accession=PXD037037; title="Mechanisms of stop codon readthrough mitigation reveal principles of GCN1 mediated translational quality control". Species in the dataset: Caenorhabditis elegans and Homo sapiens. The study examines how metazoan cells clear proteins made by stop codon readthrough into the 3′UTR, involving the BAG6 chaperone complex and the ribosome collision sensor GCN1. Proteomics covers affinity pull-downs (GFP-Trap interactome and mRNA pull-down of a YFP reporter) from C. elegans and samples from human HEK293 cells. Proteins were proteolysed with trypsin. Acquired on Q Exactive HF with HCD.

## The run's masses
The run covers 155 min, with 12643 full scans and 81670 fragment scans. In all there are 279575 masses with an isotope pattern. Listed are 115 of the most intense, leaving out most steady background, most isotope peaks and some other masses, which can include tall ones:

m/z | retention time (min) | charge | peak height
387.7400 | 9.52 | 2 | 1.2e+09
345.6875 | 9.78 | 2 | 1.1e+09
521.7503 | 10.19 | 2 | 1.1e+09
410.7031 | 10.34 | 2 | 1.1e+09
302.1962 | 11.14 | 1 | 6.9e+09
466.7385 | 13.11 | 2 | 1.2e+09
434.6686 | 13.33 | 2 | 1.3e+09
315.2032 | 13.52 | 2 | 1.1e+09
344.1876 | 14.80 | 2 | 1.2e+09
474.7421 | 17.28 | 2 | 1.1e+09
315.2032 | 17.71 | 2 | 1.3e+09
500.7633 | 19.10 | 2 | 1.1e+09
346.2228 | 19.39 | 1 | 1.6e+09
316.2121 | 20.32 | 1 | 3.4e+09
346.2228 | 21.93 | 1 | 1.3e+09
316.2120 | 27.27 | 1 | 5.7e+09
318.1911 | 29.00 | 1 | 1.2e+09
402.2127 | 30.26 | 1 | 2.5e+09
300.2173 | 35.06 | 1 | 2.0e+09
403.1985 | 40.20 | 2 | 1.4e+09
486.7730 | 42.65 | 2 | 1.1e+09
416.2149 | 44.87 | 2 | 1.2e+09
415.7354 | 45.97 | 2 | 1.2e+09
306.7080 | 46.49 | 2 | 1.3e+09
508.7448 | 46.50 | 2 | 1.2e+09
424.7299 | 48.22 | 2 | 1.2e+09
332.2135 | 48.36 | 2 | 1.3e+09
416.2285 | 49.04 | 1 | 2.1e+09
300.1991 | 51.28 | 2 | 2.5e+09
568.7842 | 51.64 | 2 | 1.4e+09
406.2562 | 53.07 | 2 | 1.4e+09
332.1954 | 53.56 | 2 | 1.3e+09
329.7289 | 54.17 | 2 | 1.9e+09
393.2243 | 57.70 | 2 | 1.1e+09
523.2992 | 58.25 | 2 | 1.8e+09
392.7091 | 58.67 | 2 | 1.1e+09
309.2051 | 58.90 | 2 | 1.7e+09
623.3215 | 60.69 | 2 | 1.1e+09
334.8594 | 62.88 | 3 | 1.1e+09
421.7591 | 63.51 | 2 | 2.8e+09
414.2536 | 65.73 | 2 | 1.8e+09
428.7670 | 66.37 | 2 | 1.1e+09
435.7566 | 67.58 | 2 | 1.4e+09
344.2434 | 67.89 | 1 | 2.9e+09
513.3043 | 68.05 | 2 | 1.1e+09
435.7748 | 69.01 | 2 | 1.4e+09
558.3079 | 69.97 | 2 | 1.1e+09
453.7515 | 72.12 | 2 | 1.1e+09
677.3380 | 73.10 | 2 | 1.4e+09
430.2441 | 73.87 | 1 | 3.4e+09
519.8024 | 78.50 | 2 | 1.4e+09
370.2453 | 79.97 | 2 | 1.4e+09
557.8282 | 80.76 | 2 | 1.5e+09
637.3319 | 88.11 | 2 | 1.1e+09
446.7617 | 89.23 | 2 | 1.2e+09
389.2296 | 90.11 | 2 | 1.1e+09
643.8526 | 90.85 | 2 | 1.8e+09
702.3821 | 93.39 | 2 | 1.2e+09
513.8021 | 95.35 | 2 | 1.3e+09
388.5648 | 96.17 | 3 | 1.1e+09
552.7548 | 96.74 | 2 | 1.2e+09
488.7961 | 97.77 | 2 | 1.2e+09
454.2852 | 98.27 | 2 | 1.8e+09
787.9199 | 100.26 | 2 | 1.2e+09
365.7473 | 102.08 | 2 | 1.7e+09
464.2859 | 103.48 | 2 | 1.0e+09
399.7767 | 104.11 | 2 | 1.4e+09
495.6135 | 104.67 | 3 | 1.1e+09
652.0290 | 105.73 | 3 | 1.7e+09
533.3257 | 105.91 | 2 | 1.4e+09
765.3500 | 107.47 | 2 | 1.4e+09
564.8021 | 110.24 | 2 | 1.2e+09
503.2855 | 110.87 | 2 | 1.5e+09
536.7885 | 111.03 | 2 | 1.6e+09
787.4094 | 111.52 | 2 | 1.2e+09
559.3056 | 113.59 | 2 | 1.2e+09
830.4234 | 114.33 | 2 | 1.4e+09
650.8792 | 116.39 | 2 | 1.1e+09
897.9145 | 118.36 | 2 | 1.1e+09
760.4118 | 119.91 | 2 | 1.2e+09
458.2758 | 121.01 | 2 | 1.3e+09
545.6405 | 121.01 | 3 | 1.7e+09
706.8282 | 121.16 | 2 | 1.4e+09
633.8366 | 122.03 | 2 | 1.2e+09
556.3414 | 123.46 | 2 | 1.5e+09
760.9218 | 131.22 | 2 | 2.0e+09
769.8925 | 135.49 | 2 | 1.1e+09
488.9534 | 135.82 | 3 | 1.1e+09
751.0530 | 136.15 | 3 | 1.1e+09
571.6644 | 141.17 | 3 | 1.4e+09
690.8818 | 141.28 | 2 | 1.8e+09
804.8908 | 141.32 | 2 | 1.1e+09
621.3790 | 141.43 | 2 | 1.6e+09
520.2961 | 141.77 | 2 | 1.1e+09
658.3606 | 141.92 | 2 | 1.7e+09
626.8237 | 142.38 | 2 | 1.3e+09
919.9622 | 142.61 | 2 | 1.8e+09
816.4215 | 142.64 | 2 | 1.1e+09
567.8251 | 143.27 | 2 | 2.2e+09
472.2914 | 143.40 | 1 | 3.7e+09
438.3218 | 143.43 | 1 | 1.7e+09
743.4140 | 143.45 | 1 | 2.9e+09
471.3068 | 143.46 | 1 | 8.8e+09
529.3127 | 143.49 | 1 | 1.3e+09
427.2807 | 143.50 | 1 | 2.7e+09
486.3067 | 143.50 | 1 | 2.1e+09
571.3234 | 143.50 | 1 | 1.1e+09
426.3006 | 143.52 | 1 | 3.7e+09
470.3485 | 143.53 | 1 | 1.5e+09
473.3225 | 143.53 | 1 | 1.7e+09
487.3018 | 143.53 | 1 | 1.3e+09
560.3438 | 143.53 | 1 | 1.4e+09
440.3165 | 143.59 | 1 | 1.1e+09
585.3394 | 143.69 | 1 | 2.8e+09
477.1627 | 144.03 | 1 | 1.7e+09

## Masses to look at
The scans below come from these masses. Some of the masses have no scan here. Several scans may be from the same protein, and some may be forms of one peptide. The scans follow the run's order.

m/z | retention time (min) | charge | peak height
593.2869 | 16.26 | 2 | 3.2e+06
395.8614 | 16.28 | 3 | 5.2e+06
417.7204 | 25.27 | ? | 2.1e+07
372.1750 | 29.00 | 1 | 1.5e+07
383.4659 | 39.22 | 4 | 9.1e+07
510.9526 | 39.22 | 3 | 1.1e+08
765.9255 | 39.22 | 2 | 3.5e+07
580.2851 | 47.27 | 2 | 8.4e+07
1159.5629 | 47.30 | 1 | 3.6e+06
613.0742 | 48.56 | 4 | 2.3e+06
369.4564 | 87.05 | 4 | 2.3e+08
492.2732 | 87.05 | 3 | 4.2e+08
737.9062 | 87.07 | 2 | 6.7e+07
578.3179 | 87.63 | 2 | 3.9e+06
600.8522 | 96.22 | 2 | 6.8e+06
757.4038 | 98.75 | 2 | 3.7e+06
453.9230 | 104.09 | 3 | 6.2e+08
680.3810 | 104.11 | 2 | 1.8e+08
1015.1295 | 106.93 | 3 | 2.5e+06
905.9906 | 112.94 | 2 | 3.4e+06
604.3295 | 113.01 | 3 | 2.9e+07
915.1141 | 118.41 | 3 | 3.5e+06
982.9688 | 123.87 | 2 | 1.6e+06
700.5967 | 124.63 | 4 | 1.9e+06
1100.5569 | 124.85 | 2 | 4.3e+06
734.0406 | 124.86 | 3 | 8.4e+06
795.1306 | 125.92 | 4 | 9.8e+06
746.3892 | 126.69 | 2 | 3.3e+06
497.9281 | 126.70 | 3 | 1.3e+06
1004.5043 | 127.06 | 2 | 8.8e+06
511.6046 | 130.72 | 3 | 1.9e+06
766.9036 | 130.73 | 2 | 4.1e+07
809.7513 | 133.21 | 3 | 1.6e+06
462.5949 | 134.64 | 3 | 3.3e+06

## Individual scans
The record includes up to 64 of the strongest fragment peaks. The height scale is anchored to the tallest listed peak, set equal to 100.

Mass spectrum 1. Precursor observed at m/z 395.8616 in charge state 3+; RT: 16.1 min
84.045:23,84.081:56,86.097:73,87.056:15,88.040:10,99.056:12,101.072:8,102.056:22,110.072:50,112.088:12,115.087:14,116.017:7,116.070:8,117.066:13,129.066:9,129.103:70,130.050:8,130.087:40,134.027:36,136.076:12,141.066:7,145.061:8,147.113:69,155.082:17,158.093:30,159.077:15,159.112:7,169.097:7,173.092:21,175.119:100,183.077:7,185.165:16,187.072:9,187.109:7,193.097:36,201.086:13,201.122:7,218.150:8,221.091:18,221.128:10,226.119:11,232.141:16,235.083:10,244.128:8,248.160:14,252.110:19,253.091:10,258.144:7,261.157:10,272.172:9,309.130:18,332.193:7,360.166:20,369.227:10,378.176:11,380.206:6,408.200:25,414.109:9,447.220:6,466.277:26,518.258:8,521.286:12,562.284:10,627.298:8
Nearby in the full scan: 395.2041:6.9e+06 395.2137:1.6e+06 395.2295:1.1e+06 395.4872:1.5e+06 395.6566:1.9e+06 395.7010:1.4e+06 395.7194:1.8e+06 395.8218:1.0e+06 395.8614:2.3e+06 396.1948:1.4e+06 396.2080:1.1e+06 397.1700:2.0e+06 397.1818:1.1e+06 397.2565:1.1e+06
Best match: NHGVIM[Oxidation]ADANK
Chance of being right: 0.99
Could also be: none found
Fragment annotation: 147.113: y1 +K, 261.157: y2 +N, 332.193: y3 +A, 447.220: y4 +D, 518.258: y5 +A, 252.110: b2 +NH, 309.130: b3 +G, 408.200: b4 +V, 521.286: b5 +I, 129.103: y1-H2O, 130.087: y1-NH3, 244.128: y2-NH3, 235.083: b2-NH3, 87.056: a1, 380.206: a4, 84.081: imm K-NH3, 86.097: imm L/I, 88.040: imm D, 110.072: imm H

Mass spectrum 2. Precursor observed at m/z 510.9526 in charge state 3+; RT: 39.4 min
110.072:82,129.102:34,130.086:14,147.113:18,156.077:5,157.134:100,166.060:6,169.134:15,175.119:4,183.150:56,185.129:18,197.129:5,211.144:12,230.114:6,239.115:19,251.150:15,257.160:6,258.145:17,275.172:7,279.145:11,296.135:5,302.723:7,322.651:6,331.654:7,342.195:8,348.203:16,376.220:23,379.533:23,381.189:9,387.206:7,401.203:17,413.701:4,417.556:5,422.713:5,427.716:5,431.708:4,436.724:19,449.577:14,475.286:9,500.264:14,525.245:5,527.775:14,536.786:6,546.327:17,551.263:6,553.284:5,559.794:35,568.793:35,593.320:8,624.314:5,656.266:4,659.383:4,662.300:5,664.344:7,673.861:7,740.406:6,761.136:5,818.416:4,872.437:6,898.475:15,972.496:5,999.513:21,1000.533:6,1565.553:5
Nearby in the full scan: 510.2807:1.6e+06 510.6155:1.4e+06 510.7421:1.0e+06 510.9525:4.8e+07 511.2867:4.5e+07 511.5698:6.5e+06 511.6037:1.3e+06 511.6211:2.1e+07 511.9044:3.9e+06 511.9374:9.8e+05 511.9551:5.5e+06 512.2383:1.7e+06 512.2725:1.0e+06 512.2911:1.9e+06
Best match: ALPIHTSAGHAVTQK
Chance of being right: 0.99
Could also be: none found
Fragment annotation: 147.113: y1 +K, 275.172: y2 +Q, 376.220: y3 +T, 475.286: y4 +V, 546.327: y5 +A, 342.195: y6^2+ +H, 740.406: y7 +G, 898.475: y9 +SA, 999.513: y10 +T, 500.264: y10^2+, 568.793: y11^2+ +H, 673.861: y13^2+ +PI, 449.577: y13^3+, 185.129: b2 +AL, 129.102: y1-H2O, 130.086: y1-NH3, 257.160: y2-H2O, 258.145: y2-NH3, 559.794: y11-H2O^2+, 157.134: a2, 183.150: internal LP-CO, 211.144: internal LP, 230.114: internal TQ, 239.115: internal HT, 251.150: internal IH, 348.203: internal PIH, 110.072: imm H

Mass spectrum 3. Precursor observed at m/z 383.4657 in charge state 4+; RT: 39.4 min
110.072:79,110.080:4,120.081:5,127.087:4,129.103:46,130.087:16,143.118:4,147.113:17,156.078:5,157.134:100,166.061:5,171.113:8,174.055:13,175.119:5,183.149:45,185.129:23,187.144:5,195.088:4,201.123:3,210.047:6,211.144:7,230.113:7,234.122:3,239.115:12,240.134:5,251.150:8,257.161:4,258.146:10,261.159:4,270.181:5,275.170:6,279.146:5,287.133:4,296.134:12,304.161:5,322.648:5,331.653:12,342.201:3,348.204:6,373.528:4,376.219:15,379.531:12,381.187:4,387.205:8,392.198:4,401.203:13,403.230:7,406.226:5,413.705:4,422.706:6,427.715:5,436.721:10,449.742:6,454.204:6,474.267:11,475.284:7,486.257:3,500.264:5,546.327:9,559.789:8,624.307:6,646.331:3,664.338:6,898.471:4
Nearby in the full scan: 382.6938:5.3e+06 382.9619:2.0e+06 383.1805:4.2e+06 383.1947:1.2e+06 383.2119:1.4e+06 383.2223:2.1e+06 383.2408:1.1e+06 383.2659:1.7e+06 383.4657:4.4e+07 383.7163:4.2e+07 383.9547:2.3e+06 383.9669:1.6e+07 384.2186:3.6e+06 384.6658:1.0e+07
Same neutral mass as scan 2, in a different charge state and at about the same time. Recurring here: scan 2's b2, y1, y2, y3, y4, y5, y9 and y10^2+.
Best match: ALPIHTSAGHAVTQK
Chance of being right: 0.99
Could also be: none found
Fragment annotation: 147.113: y1 +K, 275.170: y2 +Q, 376.219: y3 +T, 475.284: y4 +V, 546.327: y5 +A, 406.226: y8^2+ +AGH, 898.471: y9 +S, 449.742: y9^2+, 500.264: y10^2+ +T, 379.531: y11^3+ +H, 185.129: b2 +AL, 129.103: y1-H2O, 130.087: y1-NH3, 257.161: y2-H2O, 258.146: y2-NH3, 559.789: y11-H2O^2+, 157.134: a2, 143.118: internal AV-CO, 171.113: internal AV, 183.149: internal LP-CO, 195.088: internal GH, 201.123: internal VT, 211.144: internal LP, 230.113: internal TQ, 239.115: internal HT, 251.150: internal IH, 348.204: internal PIH, 110.072: imm H

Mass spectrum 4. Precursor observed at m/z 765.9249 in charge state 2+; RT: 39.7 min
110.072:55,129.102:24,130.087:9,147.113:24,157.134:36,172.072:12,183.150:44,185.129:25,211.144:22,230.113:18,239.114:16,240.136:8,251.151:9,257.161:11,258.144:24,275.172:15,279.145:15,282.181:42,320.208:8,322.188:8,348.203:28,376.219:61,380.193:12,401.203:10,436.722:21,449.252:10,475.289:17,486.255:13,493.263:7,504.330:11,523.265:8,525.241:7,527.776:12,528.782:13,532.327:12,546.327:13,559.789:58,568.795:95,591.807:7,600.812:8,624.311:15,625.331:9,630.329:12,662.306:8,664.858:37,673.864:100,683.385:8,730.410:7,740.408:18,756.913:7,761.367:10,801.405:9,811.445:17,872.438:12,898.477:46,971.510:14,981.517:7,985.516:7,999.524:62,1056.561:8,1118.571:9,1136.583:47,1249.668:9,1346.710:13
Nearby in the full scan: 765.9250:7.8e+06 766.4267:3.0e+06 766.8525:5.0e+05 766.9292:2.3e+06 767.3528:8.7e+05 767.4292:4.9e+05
Same neutral mass as scan 2, in a different charge state and at about the same time. Shared peaks include scan 2's y3, y4, y5, y7, y9, y10, y11^2+ and y13^2+.
Best match: ALPIHTSAGHAVTQK
Chance of being right: 0.99
Could also be: none found
Fragment annotation: 147.113: y1 +K, 275.172: y2 +Q, 376.219: y3 +T, 475.289: y4 +V, 546.327: y5 +A, 683.385: y6 +H, 740.408: y7 +G, 811.445: y8 +A, 898.477: y9 +S, 999.524: y10 +T, 1136.583: y11 +H, 568.795: y11^2+, 1249.668: y12 +I, 625.331: y12^2+, 1346.710: y13 +P, 673.864: y13^2+, 730.410: y14^2+ +L, 185.129: b2 +AL, 282.181: b3 +P, 532.327: b5 +IH, 985.516: b10, 493.263: b10^2+, 1056.561: b11 +A, 528.782: b11^2+, 129.102: y1-H2O, 130.087: y1-NH3, 257.161: y2-H2O, 258.144: y2-NH3, 981.517: y10-H2O, 1118.571: y11-H2O, 559.789: y11-H2O^2+, 664.858: y13-H2O^2+, 157.134: a2, 504.330: a5, 756.913: parent-H2O^2+, 183.150: internal LP-CO, 211.144: internal LP, 230.113: internal TQ, 239.114: internal HT, 251.151: internal IH, 348.203: internal PIH, 449.252: internal PIHT, 110.072: imm H

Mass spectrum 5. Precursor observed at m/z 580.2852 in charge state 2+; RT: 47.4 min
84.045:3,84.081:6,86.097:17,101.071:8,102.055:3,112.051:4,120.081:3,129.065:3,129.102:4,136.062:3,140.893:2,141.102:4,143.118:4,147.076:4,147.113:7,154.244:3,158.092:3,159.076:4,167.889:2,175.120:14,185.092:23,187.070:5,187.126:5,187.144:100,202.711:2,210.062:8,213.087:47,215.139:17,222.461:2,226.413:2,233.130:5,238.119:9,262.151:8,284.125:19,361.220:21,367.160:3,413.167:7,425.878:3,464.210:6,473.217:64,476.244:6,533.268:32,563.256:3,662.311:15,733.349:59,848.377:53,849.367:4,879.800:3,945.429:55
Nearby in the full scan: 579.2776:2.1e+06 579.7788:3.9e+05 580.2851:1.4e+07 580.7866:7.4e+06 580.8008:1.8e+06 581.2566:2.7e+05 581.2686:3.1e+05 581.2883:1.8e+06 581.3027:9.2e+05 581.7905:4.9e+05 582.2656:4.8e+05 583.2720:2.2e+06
Best match: TLPDAEGDVSR
Chance of being right: 0.99
Could also be: none found
Fragment annotation: 175.120: y1 +R, 262.151: y2 +S, 361.220: y3 +V, 476.244: y4 +D, 533.268: y5 +G, 662.311: y6 +E, 733.349: y7 +A, 848.377: y8 +D, 945.429: y9 +P, 473.217: y9^2+, 215.139: b2 +TL, 158.092: y1-NH3, 464.210: y9-H2O^2+, 187.144: a2, 159.076: internal DA-CO, 185.092: internal PD-CO, 187.070: internal DA, 213.087: internal PD, 284.125: internal PDA, 413.167: internal PDAE, 84.045: imm E-H2O, 86.097: imm L/I, 102.055: imm E

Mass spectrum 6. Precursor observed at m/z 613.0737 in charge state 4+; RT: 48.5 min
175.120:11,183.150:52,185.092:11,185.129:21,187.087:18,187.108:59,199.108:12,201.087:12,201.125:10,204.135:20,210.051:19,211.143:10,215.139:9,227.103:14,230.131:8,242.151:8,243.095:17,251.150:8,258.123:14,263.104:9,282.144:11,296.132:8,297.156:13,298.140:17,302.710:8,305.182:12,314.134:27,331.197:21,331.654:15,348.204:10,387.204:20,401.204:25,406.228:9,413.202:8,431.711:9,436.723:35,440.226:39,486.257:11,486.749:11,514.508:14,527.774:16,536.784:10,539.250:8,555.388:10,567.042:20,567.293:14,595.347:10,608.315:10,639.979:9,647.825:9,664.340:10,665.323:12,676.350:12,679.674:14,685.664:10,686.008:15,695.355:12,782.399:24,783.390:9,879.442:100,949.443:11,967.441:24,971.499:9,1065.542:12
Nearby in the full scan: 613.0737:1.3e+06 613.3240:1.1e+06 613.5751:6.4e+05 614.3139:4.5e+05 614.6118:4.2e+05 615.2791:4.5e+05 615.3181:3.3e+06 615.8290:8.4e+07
Compared with scan 3, the neutral mass is about 918.43 Da heavier. Shared peaks include that scan's b2. Moved by the same mass, divided by the ion's charge: scan 3's y1 to 1065.542 (y10 here), y11^3+ to 685.664 (y20^3+ here).
Best match: ALPIHTSAGHAVTQK[Carboxymethyl]PSSTTTTGK
Chance of being right: 0.75
Could also be: none of these - 0.25
Fragment annotation: 204.135: y2 +GK, 305.182: y3 +T, 406.228: y4 +T, 608.315: y6 +TT, 695.355: y7 +S, 782.399: y8 +S, 879.442: y9 +P, 440.226: y9^2+, 1065.542: y10 +K[Carboxymethyl], 647.825: y12^2+ +TQ, 639.979: y19^3+, 685.664: y20^3+ +H, 567.042: y22^4+ +PI, 185.129: b2 +AL, 187.108: y2-NH3, 431.711: y9-NH3^2+, 348.204: internal PIH, 567.293: y22^4+ M+1

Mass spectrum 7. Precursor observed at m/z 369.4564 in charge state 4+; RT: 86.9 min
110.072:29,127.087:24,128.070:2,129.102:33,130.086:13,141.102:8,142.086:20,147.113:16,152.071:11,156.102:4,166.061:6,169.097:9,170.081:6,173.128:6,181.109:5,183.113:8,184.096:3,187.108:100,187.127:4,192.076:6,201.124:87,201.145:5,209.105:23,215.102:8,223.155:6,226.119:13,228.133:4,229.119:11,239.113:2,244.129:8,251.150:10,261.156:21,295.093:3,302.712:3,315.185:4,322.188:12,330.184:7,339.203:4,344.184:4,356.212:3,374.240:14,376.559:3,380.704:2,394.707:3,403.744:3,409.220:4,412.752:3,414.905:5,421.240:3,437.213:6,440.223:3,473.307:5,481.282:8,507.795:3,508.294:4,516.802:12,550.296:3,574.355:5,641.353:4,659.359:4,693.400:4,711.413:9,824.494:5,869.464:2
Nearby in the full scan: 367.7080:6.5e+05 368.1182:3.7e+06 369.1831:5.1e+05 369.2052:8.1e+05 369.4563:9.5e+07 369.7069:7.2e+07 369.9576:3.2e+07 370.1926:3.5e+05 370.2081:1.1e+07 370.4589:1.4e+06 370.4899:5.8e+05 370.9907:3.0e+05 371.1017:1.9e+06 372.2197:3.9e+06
Best match: DVDLAHIHTVINK
Chance of being right: 0.99
Could also be: none found
Fragment annotation: 147.113: y1 +K, 261.156: y2 +N, 374.240: y3 +I, 473.307: y4 +V, 574.355: y5 +T, 711.413: y6 +H, 356.212: y6^2+, 824.494: y7 +I, 412.752: y7^2+, 481.282: y8^2+ +H, 516.802: y9^2+ +A, 215.102: b2 +DV, 129.102: y1-H2O, 130.086: y1-NH3, 244.129: y2-NH3, 693.400: y6-H2O, 403.744: y7-H2O^2+, 507.795: y9-H2O^2+, 187.108: a2, 173.128: internal TV-CO, 181.109: internal AH-CO, 183.113: internal TV-H2O, 201.124: internal TV, 209.105: internal AH, 223.155: internal HI-CO, 228.133: internal IN, 229.119: internal DL, 239.113: internal HT, 251.150: internal HI, 322.188: internal LAH, 437.213: internal DLAH, 110.072: imm H, 508.294: y9-H2O^2+ M+1

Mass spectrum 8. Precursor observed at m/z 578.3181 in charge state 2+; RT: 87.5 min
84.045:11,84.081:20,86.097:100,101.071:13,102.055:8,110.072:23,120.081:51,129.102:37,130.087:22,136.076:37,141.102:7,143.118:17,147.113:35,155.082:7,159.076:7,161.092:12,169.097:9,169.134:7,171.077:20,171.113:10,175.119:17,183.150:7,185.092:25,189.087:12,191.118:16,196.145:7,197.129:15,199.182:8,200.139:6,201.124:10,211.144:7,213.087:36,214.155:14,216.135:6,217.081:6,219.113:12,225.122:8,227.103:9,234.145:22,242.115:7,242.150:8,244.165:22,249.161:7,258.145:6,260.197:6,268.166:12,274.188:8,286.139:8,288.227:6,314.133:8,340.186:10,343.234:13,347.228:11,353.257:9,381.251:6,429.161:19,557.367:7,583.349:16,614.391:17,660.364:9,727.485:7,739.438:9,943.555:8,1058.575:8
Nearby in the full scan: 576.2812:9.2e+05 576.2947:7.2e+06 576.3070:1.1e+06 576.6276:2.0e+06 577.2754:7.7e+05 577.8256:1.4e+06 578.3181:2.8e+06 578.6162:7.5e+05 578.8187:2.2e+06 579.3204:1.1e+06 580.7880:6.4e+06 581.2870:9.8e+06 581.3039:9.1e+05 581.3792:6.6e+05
Best match: PDTDIGPLISK
Chance of being right: 0.99
Could also be: none found
Fragment annotation: 147.113: y1 +K, 234.145: y2 +S, 347.228: y3 +I, 557.367: y5 +PL, 614.391: y6 +G, 727.485: y7 +I, 943.555: y9 +TD, 1058.575: y10 +D, 213.087: b2 +PD, 314.133: b3 +T, 429.161: b4 +D, 129.102: y1-H2O, 130.087: y1-NH3, 216.135: y2-H2O, 185.092: a2, 286.139: a3, 268.166: internal IGP, 381.251: internal IGPL, 84.081: imm K-NH3, 86.097: imm L/I

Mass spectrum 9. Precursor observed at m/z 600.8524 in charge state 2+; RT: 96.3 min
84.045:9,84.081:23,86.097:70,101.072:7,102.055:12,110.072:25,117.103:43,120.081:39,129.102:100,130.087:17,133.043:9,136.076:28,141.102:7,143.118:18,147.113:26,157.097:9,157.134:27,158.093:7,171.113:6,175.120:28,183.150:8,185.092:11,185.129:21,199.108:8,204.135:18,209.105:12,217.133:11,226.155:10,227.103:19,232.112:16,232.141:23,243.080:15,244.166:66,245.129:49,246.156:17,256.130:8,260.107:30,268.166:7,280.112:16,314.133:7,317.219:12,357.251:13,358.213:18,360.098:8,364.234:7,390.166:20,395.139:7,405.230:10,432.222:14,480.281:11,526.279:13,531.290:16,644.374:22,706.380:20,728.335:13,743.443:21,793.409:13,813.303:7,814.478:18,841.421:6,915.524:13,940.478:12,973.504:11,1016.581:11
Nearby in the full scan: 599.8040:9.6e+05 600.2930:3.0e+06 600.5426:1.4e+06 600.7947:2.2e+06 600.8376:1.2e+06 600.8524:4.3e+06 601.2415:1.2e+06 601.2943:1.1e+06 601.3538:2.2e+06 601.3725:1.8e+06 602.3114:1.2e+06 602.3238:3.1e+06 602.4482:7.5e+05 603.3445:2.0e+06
Best match: ALTTAVLVGEAR
Chance of being right: 0.99
Could also be: none found
Fragment annotation: 175.120: y1 +R, 246.156: y2 +A, 432.222: y4 +GE, 531.290: y5 +V, 644.374: y6 +L, 743.443: y7 +V, 814.478: y8 +A, 915.524: y9 +T, 1016.581: y10 +T, 185.129: b2 +AL, 158.093: y1-NH3, 268.166: b3-H2O, 157.134: a2, 84.045: imm E-H2O, 86.097: imm L/I, 102.055: imm E

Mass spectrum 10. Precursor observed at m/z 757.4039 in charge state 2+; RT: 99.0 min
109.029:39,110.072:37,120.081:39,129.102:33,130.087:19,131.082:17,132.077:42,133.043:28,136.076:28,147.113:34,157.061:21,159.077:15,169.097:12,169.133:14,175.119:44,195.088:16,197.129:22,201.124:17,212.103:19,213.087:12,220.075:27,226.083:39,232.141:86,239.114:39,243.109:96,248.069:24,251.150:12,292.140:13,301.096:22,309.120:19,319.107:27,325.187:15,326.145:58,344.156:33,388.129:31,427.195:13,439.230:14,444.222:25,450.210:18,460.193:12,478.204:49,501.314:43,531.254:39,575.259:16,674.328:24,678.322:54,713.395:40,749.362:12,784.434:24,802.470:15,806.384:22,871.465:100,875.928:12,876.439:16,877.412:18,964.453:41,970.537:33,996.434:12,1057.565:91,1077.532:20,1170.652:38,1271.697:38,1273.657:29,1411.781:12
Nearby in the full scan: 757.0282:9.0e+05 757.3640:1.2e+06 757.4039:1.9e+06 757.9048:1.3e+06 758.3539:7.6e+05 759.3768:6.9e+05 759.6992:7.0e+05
Best match: NQTLSVSAPDLAAAR
Chance of being right: 0.99
Could also be: none found
Fragment annotation: 175.119: y1 +R, 501.314: y5, 713.395: y7 +PD, 784.434: y8 +A, 871.465: y9 +S, 970.537: y10 +V, 1057.565: y11 +S, 1170.652: y12 +L, 1271.697: y13 +T, 243.109: b2 +NQ, 344.156: b3 +T, 226.083: b2-NH3, 326.145: b3-H2O, 439.230: b4-H2O
Likely also present: C[Carbamidomethyl]SASIPGHGEPVISAQFSPDGR (3+, m/z 757.03): 232.141: y2, 248.069: b2, 319.107: b3, 444.222: y4, 531.254: y5, 678.322: y6, 806.384: y7, 877.412: y8, 964.453: y9, 1077.532: y10, 1273.657: y12

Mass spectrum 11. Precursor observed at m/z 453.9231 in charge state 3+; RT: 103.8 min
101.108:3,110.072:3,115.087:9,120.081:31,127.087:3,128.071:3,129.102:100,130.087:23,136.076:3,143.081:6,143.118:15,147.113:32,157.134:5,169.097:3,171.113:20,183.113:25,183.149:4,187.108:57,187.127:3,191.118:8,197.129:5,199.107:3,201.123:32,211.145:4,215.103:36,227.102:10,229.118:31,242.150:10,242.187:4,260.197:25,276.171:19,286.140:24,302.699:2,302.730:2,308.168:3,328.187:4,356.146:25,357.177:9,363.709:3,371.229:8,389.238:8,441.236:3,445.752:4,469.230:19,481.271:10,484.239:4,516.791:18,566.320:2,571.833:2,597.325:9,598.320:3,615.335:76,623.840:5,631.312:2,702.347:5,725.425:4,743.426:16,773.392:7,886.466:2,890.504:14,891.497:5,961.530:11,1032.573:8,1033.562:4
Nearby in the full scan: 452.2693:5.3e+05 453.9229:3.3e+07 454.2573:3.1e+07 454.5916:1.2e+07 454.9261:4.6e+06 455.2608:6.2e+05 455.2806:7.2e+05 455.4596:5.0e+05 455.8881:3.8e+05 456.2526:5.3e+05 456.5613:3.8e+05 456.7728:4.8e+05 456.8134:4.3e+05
Best match: LDVAAFKPEELK
Chance of being right: 0.99
Could also be: none found
Fragment annotation: 147.113: y1 +K, 260.197: y2 +L, 389.238: y3 +E, 615.335: y5 +PE, 308.168: y5^2+, 743.426: y6 +K, 890.504: y7 +F, 445.752: y7^2+, 961.530: y8 +A, 481.271: y8^2+, 1032.573: y9 +A, 516.791: y9^2+, 566.320: y10^2+ +V, 623.840: y11^2+ +D, 229.118: b2 +LD, 328.187: b3 +V, 129.102: y1-H2O, 130.087: y1-NH3, 242.187: y2-H2O, 371.229: y3-H2O, 597.325: y5-H2O, 725.425: y6-H2O, 363.709: y6-NH3^2+, 201.123: a2, 115.087: internal AA-CO, 143.081: internal AA, 143.118: internal VA-CO, 171.113: internal VA, 187.108: internal DV-CO, 199.107: internal PE-CO, 215.103: internal DV, 227.102: internal PE, 242.150: internal VAA, 276.171: internal FK, 286.140: internal DVA, 356.146: internal PEE, 357.177: internal DVAA, 469.230: internal PEEL, 484.239: internal KPEE, 101.108: imm K, 120.081: imm F

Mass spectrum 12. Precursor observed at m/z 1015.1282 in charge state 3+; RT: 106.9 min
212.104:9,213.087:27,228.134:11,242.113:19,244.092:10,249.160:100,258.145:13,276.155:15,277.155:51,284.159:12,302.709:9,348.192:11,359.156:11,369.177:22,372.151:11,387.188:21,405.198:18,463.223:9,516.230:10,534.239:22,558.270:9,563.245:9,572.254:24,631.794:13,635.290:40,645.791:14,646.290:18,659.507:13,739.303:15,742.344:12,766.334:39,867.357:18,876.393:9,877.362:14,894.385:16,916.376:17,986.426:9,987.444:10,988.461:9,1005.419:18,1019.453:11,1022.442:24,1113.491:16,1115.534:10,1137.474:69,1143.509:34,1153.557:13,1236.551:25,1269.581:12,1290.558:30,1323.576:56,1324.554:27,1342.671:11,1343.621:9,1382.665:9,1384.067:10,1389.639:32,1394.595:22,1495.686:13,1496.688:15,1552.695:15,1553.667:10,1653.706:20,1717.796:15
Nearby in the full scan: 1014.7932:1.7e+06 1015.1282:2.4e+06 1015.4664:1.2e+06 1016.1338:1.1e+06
Best match: YLADNDSHVQFVTGTASVDQQMTEEEK picked at isotope +1
Chance of being right: 0.99
Could also be: none found
Fragment annotation: 276.155: y2 +EK, 405.198: y3 +E, 534.239: y4 +E, 635.290: y5 +T, 766.334: y6 +M, 894.385: y7 +Q, 1022.442: y8 +Q, 1137.474: y9 +D, 1236.551: y10 +V, 1323.576: y11 +S, 1394.595: y12 +A, 1495.686: y13 +T, 1552.695: y14 +G, 1653.706: y15 +T, 277.155: b2 +YL, 348.192: b3 +A, 463.223: b4 +D, 916.376: b8, 1143.509: b10 +VQ, 572.254: b10^2+, 1290.558: b11 +F, 645.791: b11^2+, 1389.639: b12 +V, 258.145: y2-H2O, 387.188: y3-H2O, 516.230: y4-H2O, 876.393: y7-H2O, 877.362: y7-NH3, 1005.419: y8-NH3, 563.245: b10-H2O^2+, 249.160: a2, 228.134: internal VQ, 244.092: internal DQ, 372.151: internal DQQ, 646.290: b11^2+ M+1, 1496.688: y13 M+1

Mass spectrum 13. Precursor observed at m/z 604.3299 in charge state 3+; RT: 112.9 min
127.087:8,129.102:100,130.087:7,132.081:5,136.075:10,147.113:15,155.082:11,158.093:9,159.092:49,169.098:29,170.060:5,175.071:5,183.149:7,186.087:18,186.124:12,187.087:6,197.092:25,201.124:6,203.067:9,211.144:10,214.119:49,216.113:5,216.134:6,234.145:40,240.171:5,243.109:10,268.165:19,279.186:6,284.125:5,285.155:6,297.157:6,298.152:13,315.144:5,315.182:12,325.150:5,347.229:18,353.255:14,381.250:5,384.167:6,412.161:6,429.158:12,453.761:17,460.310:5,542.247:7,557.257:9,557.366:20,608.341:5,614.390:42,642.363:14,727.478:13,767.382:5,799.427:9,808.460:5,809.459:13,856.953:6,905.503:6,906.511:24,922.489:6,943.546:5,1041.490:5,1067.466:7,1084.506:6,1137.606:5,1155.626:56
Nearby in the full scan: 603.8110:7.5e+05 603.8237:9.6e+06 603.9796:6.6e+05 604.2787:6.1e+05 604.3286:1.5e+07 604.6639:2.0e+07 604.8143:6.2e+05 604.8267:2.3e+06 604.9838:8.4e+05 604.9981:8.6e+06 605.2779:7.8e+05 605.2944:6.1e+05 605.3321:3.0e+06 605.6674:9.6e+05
Relative to scan 8, this peptide measures about 655.35 Da heavier. Shared peaks include that scan's y1, y2, y3, y5, y6, y7 and y9. Moved by the same mass: scan 8's b4 to 1084.506 (b10 here).
Best match: VNAGWKPDTDIGPLISK
Chance of being right: 0.99
Could also be: none found
Fragment annotation: 147.113: y1 +K, 234.145: y2 +S, 347.229: y3 +I, 460.310: y4 +L, 557.366: y5 +P, 279.186: y5^2+, 614.390: y6 +G, 727.478: y7 +I, 943.546: y9 +TD, 1155.626: y11 +PD, 642.363: y12^2+ +K, 799.427: y15^2+ +AGW, 214.119: b2 +VN, 285.155: b3 +A, 1084.506: b10, 129.102: y1-H2O, 130.087: y1-NH3, 216.134: y2-H2O, 1137.606: y11-H2O, 197.092: b2-NH3, 325.150: b4-NH3, 186.124: a2, 127.087: internal GP-CO, 155.082: internal GP, 158.093: internal NA-CO, 183.149: internal PL-CO, 186.087: internal NA, 201.124: internal IS, 211.144: internal PL, 243.109: internal NAG, 268.165: internal IGP, 315.144: internal AGW, 315.182: internal WK, 381.250: internal IGPL, 542.247: internal PDTDI, 159.092: imm W

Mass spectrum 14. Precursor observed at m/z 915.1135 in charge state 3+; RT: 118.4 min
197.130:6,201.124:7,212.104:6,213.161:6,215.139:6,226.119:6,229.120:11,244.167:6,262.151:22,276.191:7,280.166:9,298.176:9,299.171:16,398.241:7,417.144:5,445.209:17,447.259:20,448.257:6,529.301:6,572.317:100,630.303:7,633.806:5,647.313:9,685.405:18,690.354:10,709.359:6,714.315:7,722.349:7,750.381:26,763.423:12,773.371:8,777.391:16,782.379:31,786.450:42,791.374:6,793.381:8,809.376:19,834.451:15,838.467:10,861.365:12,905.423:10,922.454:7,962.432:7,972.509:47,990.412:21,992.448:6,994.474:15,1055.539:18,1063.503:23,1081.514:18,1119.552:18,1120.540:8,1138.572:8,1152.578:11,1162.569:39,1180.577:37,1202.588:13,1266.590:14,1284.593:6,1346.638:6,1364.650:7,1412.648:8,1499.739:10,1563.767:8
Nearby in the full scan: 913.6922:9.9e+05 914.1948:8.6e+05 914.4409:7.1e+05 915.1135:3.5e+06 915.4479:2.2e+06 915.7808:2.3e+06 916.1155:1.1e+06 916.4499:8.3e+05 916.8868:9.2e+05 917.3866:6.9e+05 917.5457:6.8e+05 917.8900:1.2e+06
Best match: GLQVVEHAC[Carbamidomethyl]SVPSLM[Oxidation]M[Oxidation]GETLPNVSR
Chance of being right: 0.99
Could also be: none found
Fragment annotation: 262.151: y2 +SR, 572.317: y5 +PNV, 685.405: y6 +L, 786.450: y7 +T, 972.509: y9 +GE, 1119.552: y10 +M[Oxidation], 1266.590: y11 +M[Oxidation], 633.806: y11^2+, 1563.767: y14 +PSL, 782.379: y14^2+, 299.171: b3 +GLQ, 398.241: b4 +V, 763.423: b7 +VEH, 834.451: b8 +A, 994.474: b9 +C[Carbamidomethyl], 1081.514: b10 +S, 1180.577: b11 +V, 1364.650: b13 +PS, 1202.588: y11-CH4SO, 750.381: y14-CH4SO^2+, 773.371: y14-H2O^2+, 1063.503: b10-H2O, 1162.569: b11-H2O, 630.303: b12-H2O^2+, 1346.638: b13-H2O, 197.130: internal VP, 201.124: internal SL, 212.104: internal PN, 215.139: internal TL, 229.120: internal VE, 280.166: internal PSL-H2O, 298.176: internal PSL

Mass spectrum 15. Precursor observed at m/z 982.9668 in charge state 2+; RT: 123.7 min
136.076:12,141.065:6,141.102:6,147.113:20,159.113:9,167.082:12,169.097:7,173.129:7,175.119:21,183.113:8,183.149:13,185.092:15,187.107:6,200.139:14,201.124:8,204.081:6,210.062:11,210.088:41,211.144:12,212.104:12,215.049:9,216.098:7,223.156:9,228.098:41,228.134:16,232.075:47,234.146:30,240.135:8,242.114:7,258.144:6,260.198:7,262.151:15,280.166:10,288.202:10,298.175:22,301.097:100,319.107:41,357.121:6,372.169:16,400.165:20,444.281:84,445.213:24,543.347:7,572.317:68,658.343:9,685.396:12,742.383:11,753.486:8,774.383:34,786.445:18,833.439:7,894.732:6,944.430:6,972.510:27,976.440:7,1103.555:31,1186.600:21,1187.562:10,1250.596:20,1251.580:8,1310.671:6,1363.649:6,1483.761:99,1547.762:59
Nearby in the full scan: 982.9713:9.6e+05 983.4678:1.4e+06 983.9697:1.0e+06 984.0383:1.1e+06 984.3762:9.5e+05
Relative to scan 14, this peptide measures about 778.40 Da lighter. Recurring here: scan 14's y2, y5, y6, y7 and y9.
Best match: AC[Carbamidomethyl]SVPSLM[Oxidation]MGETLPNVSR
Chance of being right: 0.98
Could also be: none found
Fragment annotation: 175.119: y1 +R, 262.151: y2 +S, 572.317: y5 +PNV, 685.396: y6 +L, 786.445: y7 +T, 972.510: y9 +GE, 1103.555: y10 +M, 1250.596: y11 +M[Oxidation], 1547.762: y14 +PSL, 774.383: y14^2+, 232.075: b2 +AC[Carbamidomethyl], 319.107: b3 +S, 1483.761: y14-CH4SO, 742.383: y14-CH4SO^2+, 301.097: b3-H2O, 400.165: b4-H2O, 204.081: a2, 159.113: internal SV-CO, 167.082: internal PS-H2O, 169.097: internal SV-H2O, 173.129: internal SL-CO, 183.113: internal SL-H2O, 183.149: internal LP-CO, 185.092: internal PS, 187.107: internal SV, 201.124: internal SL, 211.144: internal LP, 212.104: internal PN, 280.166: internal PSL-H2O, 298.175: internal PSL, 445.213: internal PSLM[Oxidation]

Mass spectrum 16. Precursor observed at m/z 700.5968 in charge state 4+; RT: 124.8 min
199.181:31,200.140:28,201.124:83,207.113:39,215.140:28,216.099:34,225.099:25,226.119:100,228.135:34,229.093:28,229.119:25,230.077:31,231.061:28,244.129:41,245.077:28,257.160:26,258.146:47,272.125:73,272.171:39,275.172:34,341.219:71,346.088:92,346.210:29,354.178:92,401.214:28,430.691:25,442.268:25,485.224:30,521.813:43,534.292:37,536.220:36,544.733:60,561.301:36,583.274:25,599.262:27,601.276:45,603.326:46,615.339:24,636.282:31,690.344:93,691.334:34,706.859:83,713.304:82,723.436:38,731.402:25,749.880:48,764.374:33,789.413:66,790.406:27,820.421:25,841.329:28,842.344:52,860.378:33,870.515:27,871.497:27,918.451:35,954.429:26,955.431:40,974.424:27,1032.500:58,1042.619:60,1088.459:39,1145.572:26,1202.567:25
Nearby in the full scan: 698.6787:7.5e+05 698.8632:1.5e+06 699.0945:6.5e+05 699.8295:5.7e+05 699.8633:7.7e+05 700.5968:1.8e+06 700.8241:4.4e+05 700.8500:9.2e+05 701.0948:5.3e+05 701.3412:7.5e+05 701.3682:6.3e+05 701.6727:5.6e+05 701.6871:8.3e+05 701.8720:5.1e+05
Best match: HSM[Oxidation]LNNFNNIVPQQLNEVENTAQK picked at isotope +1
Chance of being right: 0.98
Could also be: none found
Fragment annotation: 275.172: y2 +QK, 346.210: y3 +A, 561.301: y5 +NT, 690.344: y6 +E, 789.413: y7 +V, 918.451: y8 +E, 1032.500: y9 +N, 749.880: y13^2+, 225.099: b2 +HS, 485.224: b4 +M[Oxidation]L, 599.262: b5 +N, 713.304: b6 +N, 860.378: b7 +F, 430.691: b7^2+, 974.424: b8 +N, 1088.459: b9 +N, 544.733: b9^2+, 601.276: b10^2+ +I, 257.160: y2-H2O, 258.146: y2-NH3, 790.406: y14-H2O^2+, 536.220: b9-NH3^2+, 354.178: internal PQQ

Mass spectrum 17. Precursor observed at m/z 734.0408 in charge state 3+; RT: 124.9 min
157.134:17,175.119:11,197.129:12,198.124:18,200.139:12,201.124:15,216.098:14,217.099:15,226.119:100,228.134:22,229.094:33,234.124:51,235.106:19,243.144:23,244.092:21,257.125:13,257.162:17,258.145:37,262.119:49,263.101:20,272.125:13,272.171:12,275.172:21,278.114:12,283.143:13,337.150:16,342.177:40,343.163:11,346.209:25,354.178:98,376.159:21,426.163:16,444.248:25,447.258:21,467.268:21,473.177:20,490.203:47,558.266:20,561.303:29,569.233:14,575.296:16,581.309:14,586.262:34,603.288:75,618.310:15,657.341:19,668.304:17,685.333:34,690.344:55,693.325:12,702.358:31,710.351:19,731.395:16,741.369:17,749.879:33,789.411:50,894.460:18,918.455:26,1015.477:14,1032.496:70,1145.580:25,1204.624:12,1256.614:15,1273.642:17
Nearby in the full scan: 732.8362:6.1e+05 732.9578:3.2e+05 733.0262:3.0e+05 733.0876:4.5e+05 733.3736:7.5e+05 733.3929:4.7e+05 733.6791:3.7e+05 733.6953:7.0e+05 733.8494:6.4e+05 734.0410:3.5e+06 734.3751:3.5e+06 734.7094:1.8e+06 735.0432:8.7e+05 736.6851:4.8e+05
Best match: NFNNIVPQQLNEVENTAQK
Chance of being right: 0.99
Could also be: none found
Fragment annotation: 275.172: y2 +QK, 346.209: y3 +A, 447.258: y4 +T, 561.303: y5 +N, 690.344: y6 +E, 789.411: y7 +V, 918.455: y8 +E, 1032.496: y9 +N, 1145.580: y10 +L, 1273.642: y11 +Q, 749.879: y13^2+ +PQ, 262.119: b2 +NF, 376.159: b3 +N, 490.203: b4 +N, 603.288: b5 +I, 702.358: b6 +V, 257.162: y2-H2O, 258.145: y2-NH3, 1015.477: y9-NH3, 1256.614: y11-NH3, 741.369: y13-NH3^2+, 473.177: b4-NH3, 586.262: b5-NH3, 685.333: b6-NH3, 234.124: a2, 575.296: a5, 197.129: internal VP, 198.124: internal PQ-CO, 200.139: internal NI-CO, 216.098: internal NT, 226.119: internal PQ, 228.134: internal NI, 229.094: internal NN, 244.092: internal NE, 257.125: internal QQ, 342.177: internal NNI, 343.163: internal NEV, 354.178: internal PQQ, 581.309: internal PQQLN, 710.351: internal PQQLNE

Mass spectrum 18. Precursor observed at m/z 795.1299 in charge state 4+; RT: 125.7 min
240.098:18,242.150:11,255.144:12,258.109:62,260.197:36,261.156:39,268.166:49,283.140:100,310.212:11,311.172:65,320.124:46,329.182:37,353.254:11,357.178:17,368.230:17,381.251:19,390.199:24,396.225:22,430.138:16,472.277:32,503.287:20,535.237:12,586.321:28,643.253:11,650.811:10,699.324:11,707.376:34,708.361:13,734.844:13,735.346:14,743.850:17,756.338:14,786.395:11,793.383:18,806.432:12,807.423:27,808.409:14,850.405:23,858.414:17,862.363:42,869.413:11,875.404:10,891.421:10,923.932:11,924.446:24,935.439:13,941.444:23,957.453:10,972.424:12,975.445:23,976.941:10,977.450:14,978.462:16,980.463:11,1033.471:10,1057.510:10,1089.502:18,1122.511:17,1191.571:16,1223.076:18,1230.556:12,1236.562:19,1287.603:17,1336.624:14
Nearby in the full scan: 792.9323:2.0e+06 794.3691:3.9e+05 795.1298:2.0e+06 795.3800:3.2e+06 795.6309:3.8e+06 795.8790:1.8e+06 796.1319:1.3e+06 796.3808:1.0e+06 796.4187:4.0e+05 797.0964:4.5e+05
Best match: EAGVPDGC[Carbamidomethyl]VNIIHGQHSAVNFIC[Carbamidomethyl]DN[Deamidated]PDIK
Chance of being right: 0.60
Could also be: none of these - 0.40
Fragment annotation: 260.197: y2 +IK, 472.277: y4 +PD, 862.363: y7 +C[Carbamidomethyl]DN[Deamidated], 975.445: y8 +I, 1122.511: y9 +F, 1236.562: y10 +N, 976.941: y17^2+, 258.109: b3 +EAG, 357.178: b4 +V, 240.098: b3-H2O, 329.182: a4, 430.138: internal PDGC[Carbamidomethyl], 535.237: internal NFIC[Carbamidomethyl], 643.253: internal PDGC[Carbamidomethyl]VN, 977.450: y17^2+ M+1

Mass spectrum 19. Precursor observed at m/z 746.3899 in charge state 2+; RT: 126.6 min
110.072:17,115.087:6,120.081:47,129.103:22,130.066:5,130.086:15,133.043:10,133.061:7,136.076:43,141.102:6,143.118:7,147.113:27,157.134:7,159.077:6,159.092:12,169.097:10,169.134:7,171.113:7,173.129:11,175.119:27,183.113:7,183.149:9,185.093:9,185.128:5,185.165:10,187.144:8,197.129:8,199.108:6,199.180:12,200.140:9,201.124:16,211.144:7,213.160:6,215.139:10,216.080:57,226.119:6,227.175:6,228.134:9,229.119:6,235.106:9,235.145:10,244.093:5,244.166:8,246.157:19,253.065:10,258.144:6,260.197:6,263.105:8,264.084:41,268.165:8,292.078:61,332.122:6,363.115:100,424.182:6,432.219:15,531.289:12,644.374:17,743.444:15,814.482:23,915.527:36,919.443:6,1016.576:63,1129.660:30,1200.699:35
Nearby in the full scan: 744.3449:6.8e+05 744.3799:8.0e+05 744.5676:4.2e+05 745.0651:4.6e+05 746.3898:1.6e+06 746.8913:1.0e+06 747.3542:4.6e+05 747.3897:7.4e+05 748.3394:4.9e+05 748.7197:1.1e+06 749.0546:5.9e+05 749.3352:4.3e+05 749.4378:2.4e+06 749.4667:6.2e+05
Compared with scan 9, this peptide measures about 291.08 Da heavier. The peaks in common include scan 9's y2, y4, y5, y6, y7, y8, y9 and y10.
Best match: C[Carbamidomethyl]MALTTAVLVGEAR
Chance of being right: 0.99
Could also be: none found
Fragment annotation: 175.119: y1 +R, 246.157: y2 +A, 432.219: y4 +GE, 531.289: y5 +V, 644.374: y6 +L, 743.444: y7 +V, 814.482: y8 +A, 915.527: y9 +T, 1016.576: y10 +T, 1129.660: y11 +L, 1200.699: y12 +A, 292.078: b2 +C[Carbamidomethyl]M, 363.115: b3 +A, 133.043: a1, 264.084: a2, 143.118: internal AV-CO, 157.134: internal AL-CO, 171.113: internal AV, 185.128: internal AL, 185.165: internal VL-CO, 187.144: internal LT-CO, 197.129: internal LT-H2O, 213.160: internal VL, 215.139: internal LT

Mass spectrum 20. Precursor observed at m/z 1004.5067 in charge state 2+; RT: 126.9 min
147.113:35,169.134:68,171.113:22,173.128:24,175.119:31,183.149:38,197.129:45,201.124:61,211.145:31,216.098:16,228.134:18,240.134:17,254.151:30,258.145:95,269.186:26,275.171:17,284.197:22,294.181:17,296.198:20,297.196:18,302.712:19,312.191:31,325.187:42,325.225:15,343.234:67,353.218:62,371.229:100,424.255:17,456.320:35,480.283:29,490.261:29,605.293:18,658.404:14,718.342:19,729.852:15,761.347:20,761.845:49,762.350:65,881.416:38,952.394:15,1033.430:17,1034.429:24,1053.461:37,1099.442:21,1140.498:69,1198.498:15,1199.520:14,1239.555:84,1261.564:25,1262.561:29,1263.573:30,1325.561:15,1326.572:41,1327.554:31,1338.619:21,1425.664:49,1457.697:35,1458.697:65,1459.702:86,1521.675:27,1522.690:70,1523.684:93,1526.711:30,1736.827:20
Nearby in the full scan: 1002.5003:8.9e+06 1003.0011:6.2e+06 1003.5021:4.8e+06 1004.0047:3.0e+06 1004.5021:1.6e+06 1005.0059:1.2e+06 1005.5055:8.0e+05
Best match: SALPLTSVVSGDYAAGSGAER
Chance of being right: 0.98
Could also be: none found
Fragment annotation: 175.119: y1 +R, 718.342: y8, 881.416: y9 +Y, 1053.461: y11 +GD, 1140.498: y12 +S, 1239.555: y13 +V, 1338.619: y14 +V, 1425.664: y15 +S, 1526.711: y16 +T, 1736.827: y18 +PL, 254.151: b3-H2O

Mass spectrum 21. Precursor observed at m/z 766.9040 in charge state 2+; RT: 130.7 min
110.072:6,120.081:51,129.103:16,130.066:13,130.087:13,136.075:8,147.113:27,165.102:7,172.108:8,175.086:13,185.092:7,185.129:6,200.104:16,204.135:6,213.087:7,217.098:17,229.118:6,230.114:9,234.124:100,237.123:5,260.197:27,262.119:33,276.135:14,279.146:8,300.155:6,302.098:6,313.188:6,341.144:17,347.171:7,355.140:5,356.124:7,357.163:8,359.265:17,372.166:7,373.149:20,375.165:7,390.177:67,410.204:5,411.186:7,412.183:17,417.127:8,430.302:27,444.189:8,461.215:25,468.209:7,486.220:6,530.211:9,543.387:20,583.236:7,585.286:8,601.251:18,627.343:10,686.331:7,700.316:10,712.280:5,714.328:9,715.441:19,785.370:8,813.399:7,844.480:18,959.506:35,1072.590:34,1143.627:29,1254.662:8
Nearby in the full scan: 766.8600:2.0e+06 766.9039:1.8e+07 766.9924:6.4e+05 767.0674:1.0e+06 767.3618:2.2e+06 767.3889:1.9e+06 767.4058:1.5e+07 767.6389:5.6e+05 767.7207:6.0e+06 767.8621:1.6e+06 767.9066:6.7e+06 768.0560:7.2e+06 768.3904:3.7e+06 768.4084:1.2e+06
Best match: NFQALDEGDIAVLK
Chance of being right: 0.99
Could also be: none found
Fragment annotation: 147.113: y1 +K, 260.197: y2 +L, 359.265: y3 +V, 430.302: y4 +A, 543.387: y5 +I, 715.441: y7 +GD, 844.480: y8 +E, 959.506: y9 +D, 1072.590: y10 +L, 1143.627: y11 +A, 262.119: b2 +NF, 390.177: b3 +Q, 461.215: b4 +A, 129.103: y1-H2O, 130.087: y1-NH3, 1254.662: y12-NH3, 627.343: y12-H2O^2+, 372.166: b3-H2O, 373.149: b3-NH3, 444.189: b4-NH3, 234.124: a2, 172.108: internal QA-CO, 185.129: internal AL, 200.104: internal QA, 229.118: internal LD, 276.135: internal FQ, 300.155: internal ALD, 302.098: internal DEG, 313.188: internal QAL, 347.171: internal FQA, 417.127: internal DEGD, 120.081: imm F

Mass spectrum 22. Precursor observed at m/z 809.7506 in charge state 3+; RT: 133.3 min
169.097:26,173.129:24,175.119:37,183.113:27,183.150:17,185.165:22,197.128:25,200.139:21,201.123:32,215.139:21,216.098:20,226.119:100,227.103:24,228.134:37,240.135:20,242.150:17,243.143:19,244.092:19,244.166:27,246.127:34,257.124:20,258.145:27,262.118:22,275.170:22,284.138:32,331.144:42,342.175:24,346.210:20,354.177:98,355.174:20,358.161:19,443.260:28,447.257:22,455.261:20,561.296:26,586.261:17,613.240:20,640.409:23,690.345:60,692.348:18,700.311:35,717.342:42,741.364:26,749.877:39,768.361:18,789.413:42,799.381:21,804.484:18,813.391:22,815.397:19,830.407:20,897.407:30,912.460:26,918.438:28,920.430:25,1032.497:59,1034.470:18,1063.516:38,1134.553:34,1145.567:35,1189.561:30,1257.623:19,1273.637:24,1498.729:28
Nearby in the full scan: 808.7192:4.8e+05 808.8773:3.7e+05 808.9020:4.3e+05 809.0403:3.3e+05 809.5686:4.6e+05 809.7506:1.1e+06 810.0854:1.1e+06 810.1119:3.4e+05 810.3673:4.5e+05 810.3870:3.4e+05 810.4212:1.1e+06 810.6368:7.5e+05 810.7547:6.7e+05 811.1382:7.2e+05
Compared with scan 17, this peptide measures about 227.13 Da heavier. Recurring here: that scan's y5, y6, y7, y8, y9, y10, y11 and y13^2+. Shifted by that mass: that scan's b4 to 717.342 (b6 here), b5 to 830.407 (b7 here).
Best match: LNNFNNIVPQQLNEVENTAQK
Chance of being right: 0.99
Could also be: none found
Fragment annotation: 275.170: y2 +QK, 346.210: y3 +A, 447.257: y4 +T, 561.296: y5 +N, 690.345: y6 +E, 789.413: y7 +V, 918.438: y8 +E, 1032.497: y9 +N, 1145.567: y10 +L, 1273.637: y11 +Q, 1498.729: y13 +PQ, 749.877: y13^2+, 228.134: b2 +LN, 342.175: b3 +N, 717.342: b6 +FNN, 830.407: b7 +I, 258.145: y2-NH3, 692.348: y12-H2O^2+, 741.364: y13-NH3^2+, 586.261: b5-NH3, 700.311: b6-NH3, 813.391: b7-NH3, 912.460: b8-NH3, 200.139: a2, 354.177: internal PQQ, 358.161: internal EVE

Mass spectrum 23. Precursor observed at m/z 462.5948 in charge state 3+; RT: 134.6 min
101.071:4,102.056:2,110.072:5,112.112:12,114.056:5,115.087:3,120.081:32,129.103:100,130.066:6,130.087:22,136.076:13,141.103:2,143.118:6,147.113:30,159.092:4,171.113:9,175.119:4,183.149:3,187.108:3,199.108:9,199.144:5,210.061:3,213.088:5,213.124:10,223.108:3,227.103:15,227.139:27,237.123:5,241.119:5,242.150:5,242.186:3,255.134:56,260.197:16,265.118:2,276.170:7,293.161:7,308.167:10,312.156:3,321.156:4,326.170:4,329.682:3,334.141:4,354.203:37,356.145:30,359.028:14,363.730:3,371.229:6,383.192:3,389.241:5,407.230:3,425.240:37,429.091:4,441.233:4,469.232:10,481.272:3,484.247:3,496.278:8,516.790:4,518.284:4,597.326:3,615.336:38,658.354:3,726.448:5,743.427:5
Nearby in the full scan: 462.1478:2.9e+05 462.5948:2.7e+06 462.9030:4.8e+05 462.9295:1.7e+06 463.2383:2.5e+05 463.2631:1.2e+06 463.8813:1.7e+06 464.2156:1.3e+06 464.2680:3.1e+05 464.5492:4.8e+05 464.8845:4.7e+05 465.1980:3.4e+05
Relative to scan 11, the neutral mass is about 26.02 Da heavier. The peaks in common include scan 11's y1, y2, y3, y5, y6, y8^2+ and y9^2+. Shifted by that mass: scan 11's b2 to 255.134, b3 to 354.203.
Best match: [Delta:H(2)C(2)]-LDVAAFKPEELK
Chance of being right: 0.90
Could also be: none found
Fragment annotation: 147.113: y1 +K, 260.197: y2 +L, 389.241: y3 +E, 518.284: y4 +E, 615.336: y5 +P, 743.427: y6 +K, 481.272: y8^2+ +AF, 516.790: y9^2+ +A, 255.134: b2 +[Delta:H(2)C(2)]-LD, 354.203: b3 +V, 425.240: b4 +A, 496.278: b5 +A, 129.103: y1-H2O, 130.087: y1-NH3, 242.186: y2-H2O, 371.229: y3-H2O, 597.326: y5-H2O, 237.123: b2-H2O, 407.230: b4-H2O, 112.112: a1, 227.139: a2, 143.118: internal VA-CO, 171.113: internal VA, 199.108: internal PE-CO, 227.103: internal PE, 242.150: internal VAA, 276.170: internal FK, 356.145: internal PEE, 469.232: internal PEEL, 102.056: imm E, 120.081: imm F

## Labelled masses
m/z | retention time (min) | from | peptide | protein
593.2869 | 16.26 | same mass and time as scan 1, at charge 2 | NHGVIM[Oxidation]ADANK | alh-8
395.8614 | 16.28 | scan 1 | NHGVIM[Oxidation]ADANK | alh-8
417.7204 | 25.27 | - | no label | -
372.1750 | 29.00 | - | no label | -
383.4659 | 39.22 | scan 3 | ALPIHTSAGHAVTQK | sip-1
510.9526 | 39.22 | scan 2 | ALPIHTSAGHAVTQK | sip-1
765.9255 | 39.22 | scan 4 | ALPIHTSAGHAVTQK | sip-1
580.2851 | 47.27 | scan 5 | TLPDAEGDVSR | alh-8
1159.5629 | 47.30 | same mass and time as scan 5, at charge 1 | TLPDAEGDVSR | alh-8
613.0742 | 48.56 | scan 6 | ALPIHTSAGHAVTQK[Carboxymethyl]PSSTTTTGK (uncertain) | sip-1, if the peptide is right
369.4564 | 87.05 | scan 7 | DVDLAHIHTVINK | sip-1
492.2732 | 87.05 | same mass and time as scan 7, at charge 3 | DVDLAHIHTVINK | sip-1
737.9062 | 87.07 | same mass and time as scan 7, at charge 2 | DVDLAHIHTVINK | sip-1
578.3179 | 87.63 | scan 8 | PDTDIGPLISK | alh-8
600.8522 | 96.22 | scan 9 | ALTTAVLVGEAR | alh-8
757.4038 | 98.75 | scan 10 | NQTLSVSAPDLAAAR | hecd-1
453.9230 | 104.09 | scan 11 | LDVAAFKPEELK | sip-1
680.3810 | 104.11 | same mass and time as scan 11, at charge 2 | LDVAAFKPEELK | sip-1
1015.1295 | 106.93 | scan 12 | YLADNDSHVQFVTGTASVDQQMTEEEK picked at isotope +1 | hecd-1
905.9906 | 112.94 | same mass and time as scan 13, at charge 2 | VNAGWKPDTDIGPLISK | alh-8
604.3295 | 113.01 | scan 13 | VNAGWKPDTDIGPLISK | alh-8
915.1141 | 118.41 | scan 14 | GLQVVEHAC[Carbamidomethyl]SVPSLM[Oxidation]M[Oxidation]GETLPNVSR | alh-8
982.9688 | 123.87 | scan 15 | AC[Carbamidomethyl]SVPSLM[Oxidation]MGETLPNVSR | alh-8
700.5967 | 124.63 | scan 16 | HSM[Oxidation]LNNFNNIVPQQLNEVENTAQK picked at isotope +1 | sip-1
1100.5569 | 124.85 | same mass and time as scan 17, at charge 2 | NFNNIVPQQLNEVENTAQK | sip-1
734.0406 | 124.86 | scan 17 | NFNNIVPQQLNEVENTAQK | sip-1
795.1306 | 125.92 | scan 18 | EAGVPDGC[Carbamidomethyl]VNIIHGQHSAVNFIC[Carbamidomethyl]DN[Deamidated]PDIK (uncertain) | alh-8, if the peptide is right
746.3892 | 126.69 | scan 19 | C[Carbamidomethyl]MALTTAVLVGEAR | alh-8
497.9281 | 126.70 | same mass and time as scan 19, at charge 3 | C[Carbamidomethyl]MALTTAVLVGEAR | alh-8
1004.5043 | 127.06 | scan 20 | SALPLTSVVSGDYAAGSGAER | hecd-1
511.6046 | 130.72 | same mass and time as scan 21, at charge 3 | NFQALDEGDIAVLK | rpt-1
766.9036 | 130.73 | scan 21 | NFQALDEGDIAVLK | rpt-1
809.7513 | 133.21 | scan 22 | LNNFNNIVPQQLNEVENTAQK | sip-1
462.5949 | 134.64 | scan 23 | [Delta:H(2)C(2)]-LDVAAFKPEELK | sip-1

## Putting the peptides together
- Scans 1, 5, 8, 9, 13, 14, 15 and 19: 8 peptides of Probable methylmalonate-semialdehyde/malonate-semialdehyde dehydrogenase [acylating], mitochondrial (alh-8, P52713). These scans cover residues 120-155, 278-288, 307-320 and 335-351 of its 523 residues. Scan 18 may belong here too.
- Scans 2, 3, 4, 7, 11, 16, 17, 22 and 23: 6 peptides of Stress-induced protein 1 (sip-1, Q20363). These scans cover residues 29-52, 57-68, 104-116 and 135-149 of its 159 residues. Scan 6 may belong here too.
- Scans 10, 12 and 20: 3 peptides of E3 ubiquitin-protein ligase hecd-1 (hecd-1, V6CLA2). These scans cover residues 320-340, 792-818 and 1714-1728 of its 2648 residues.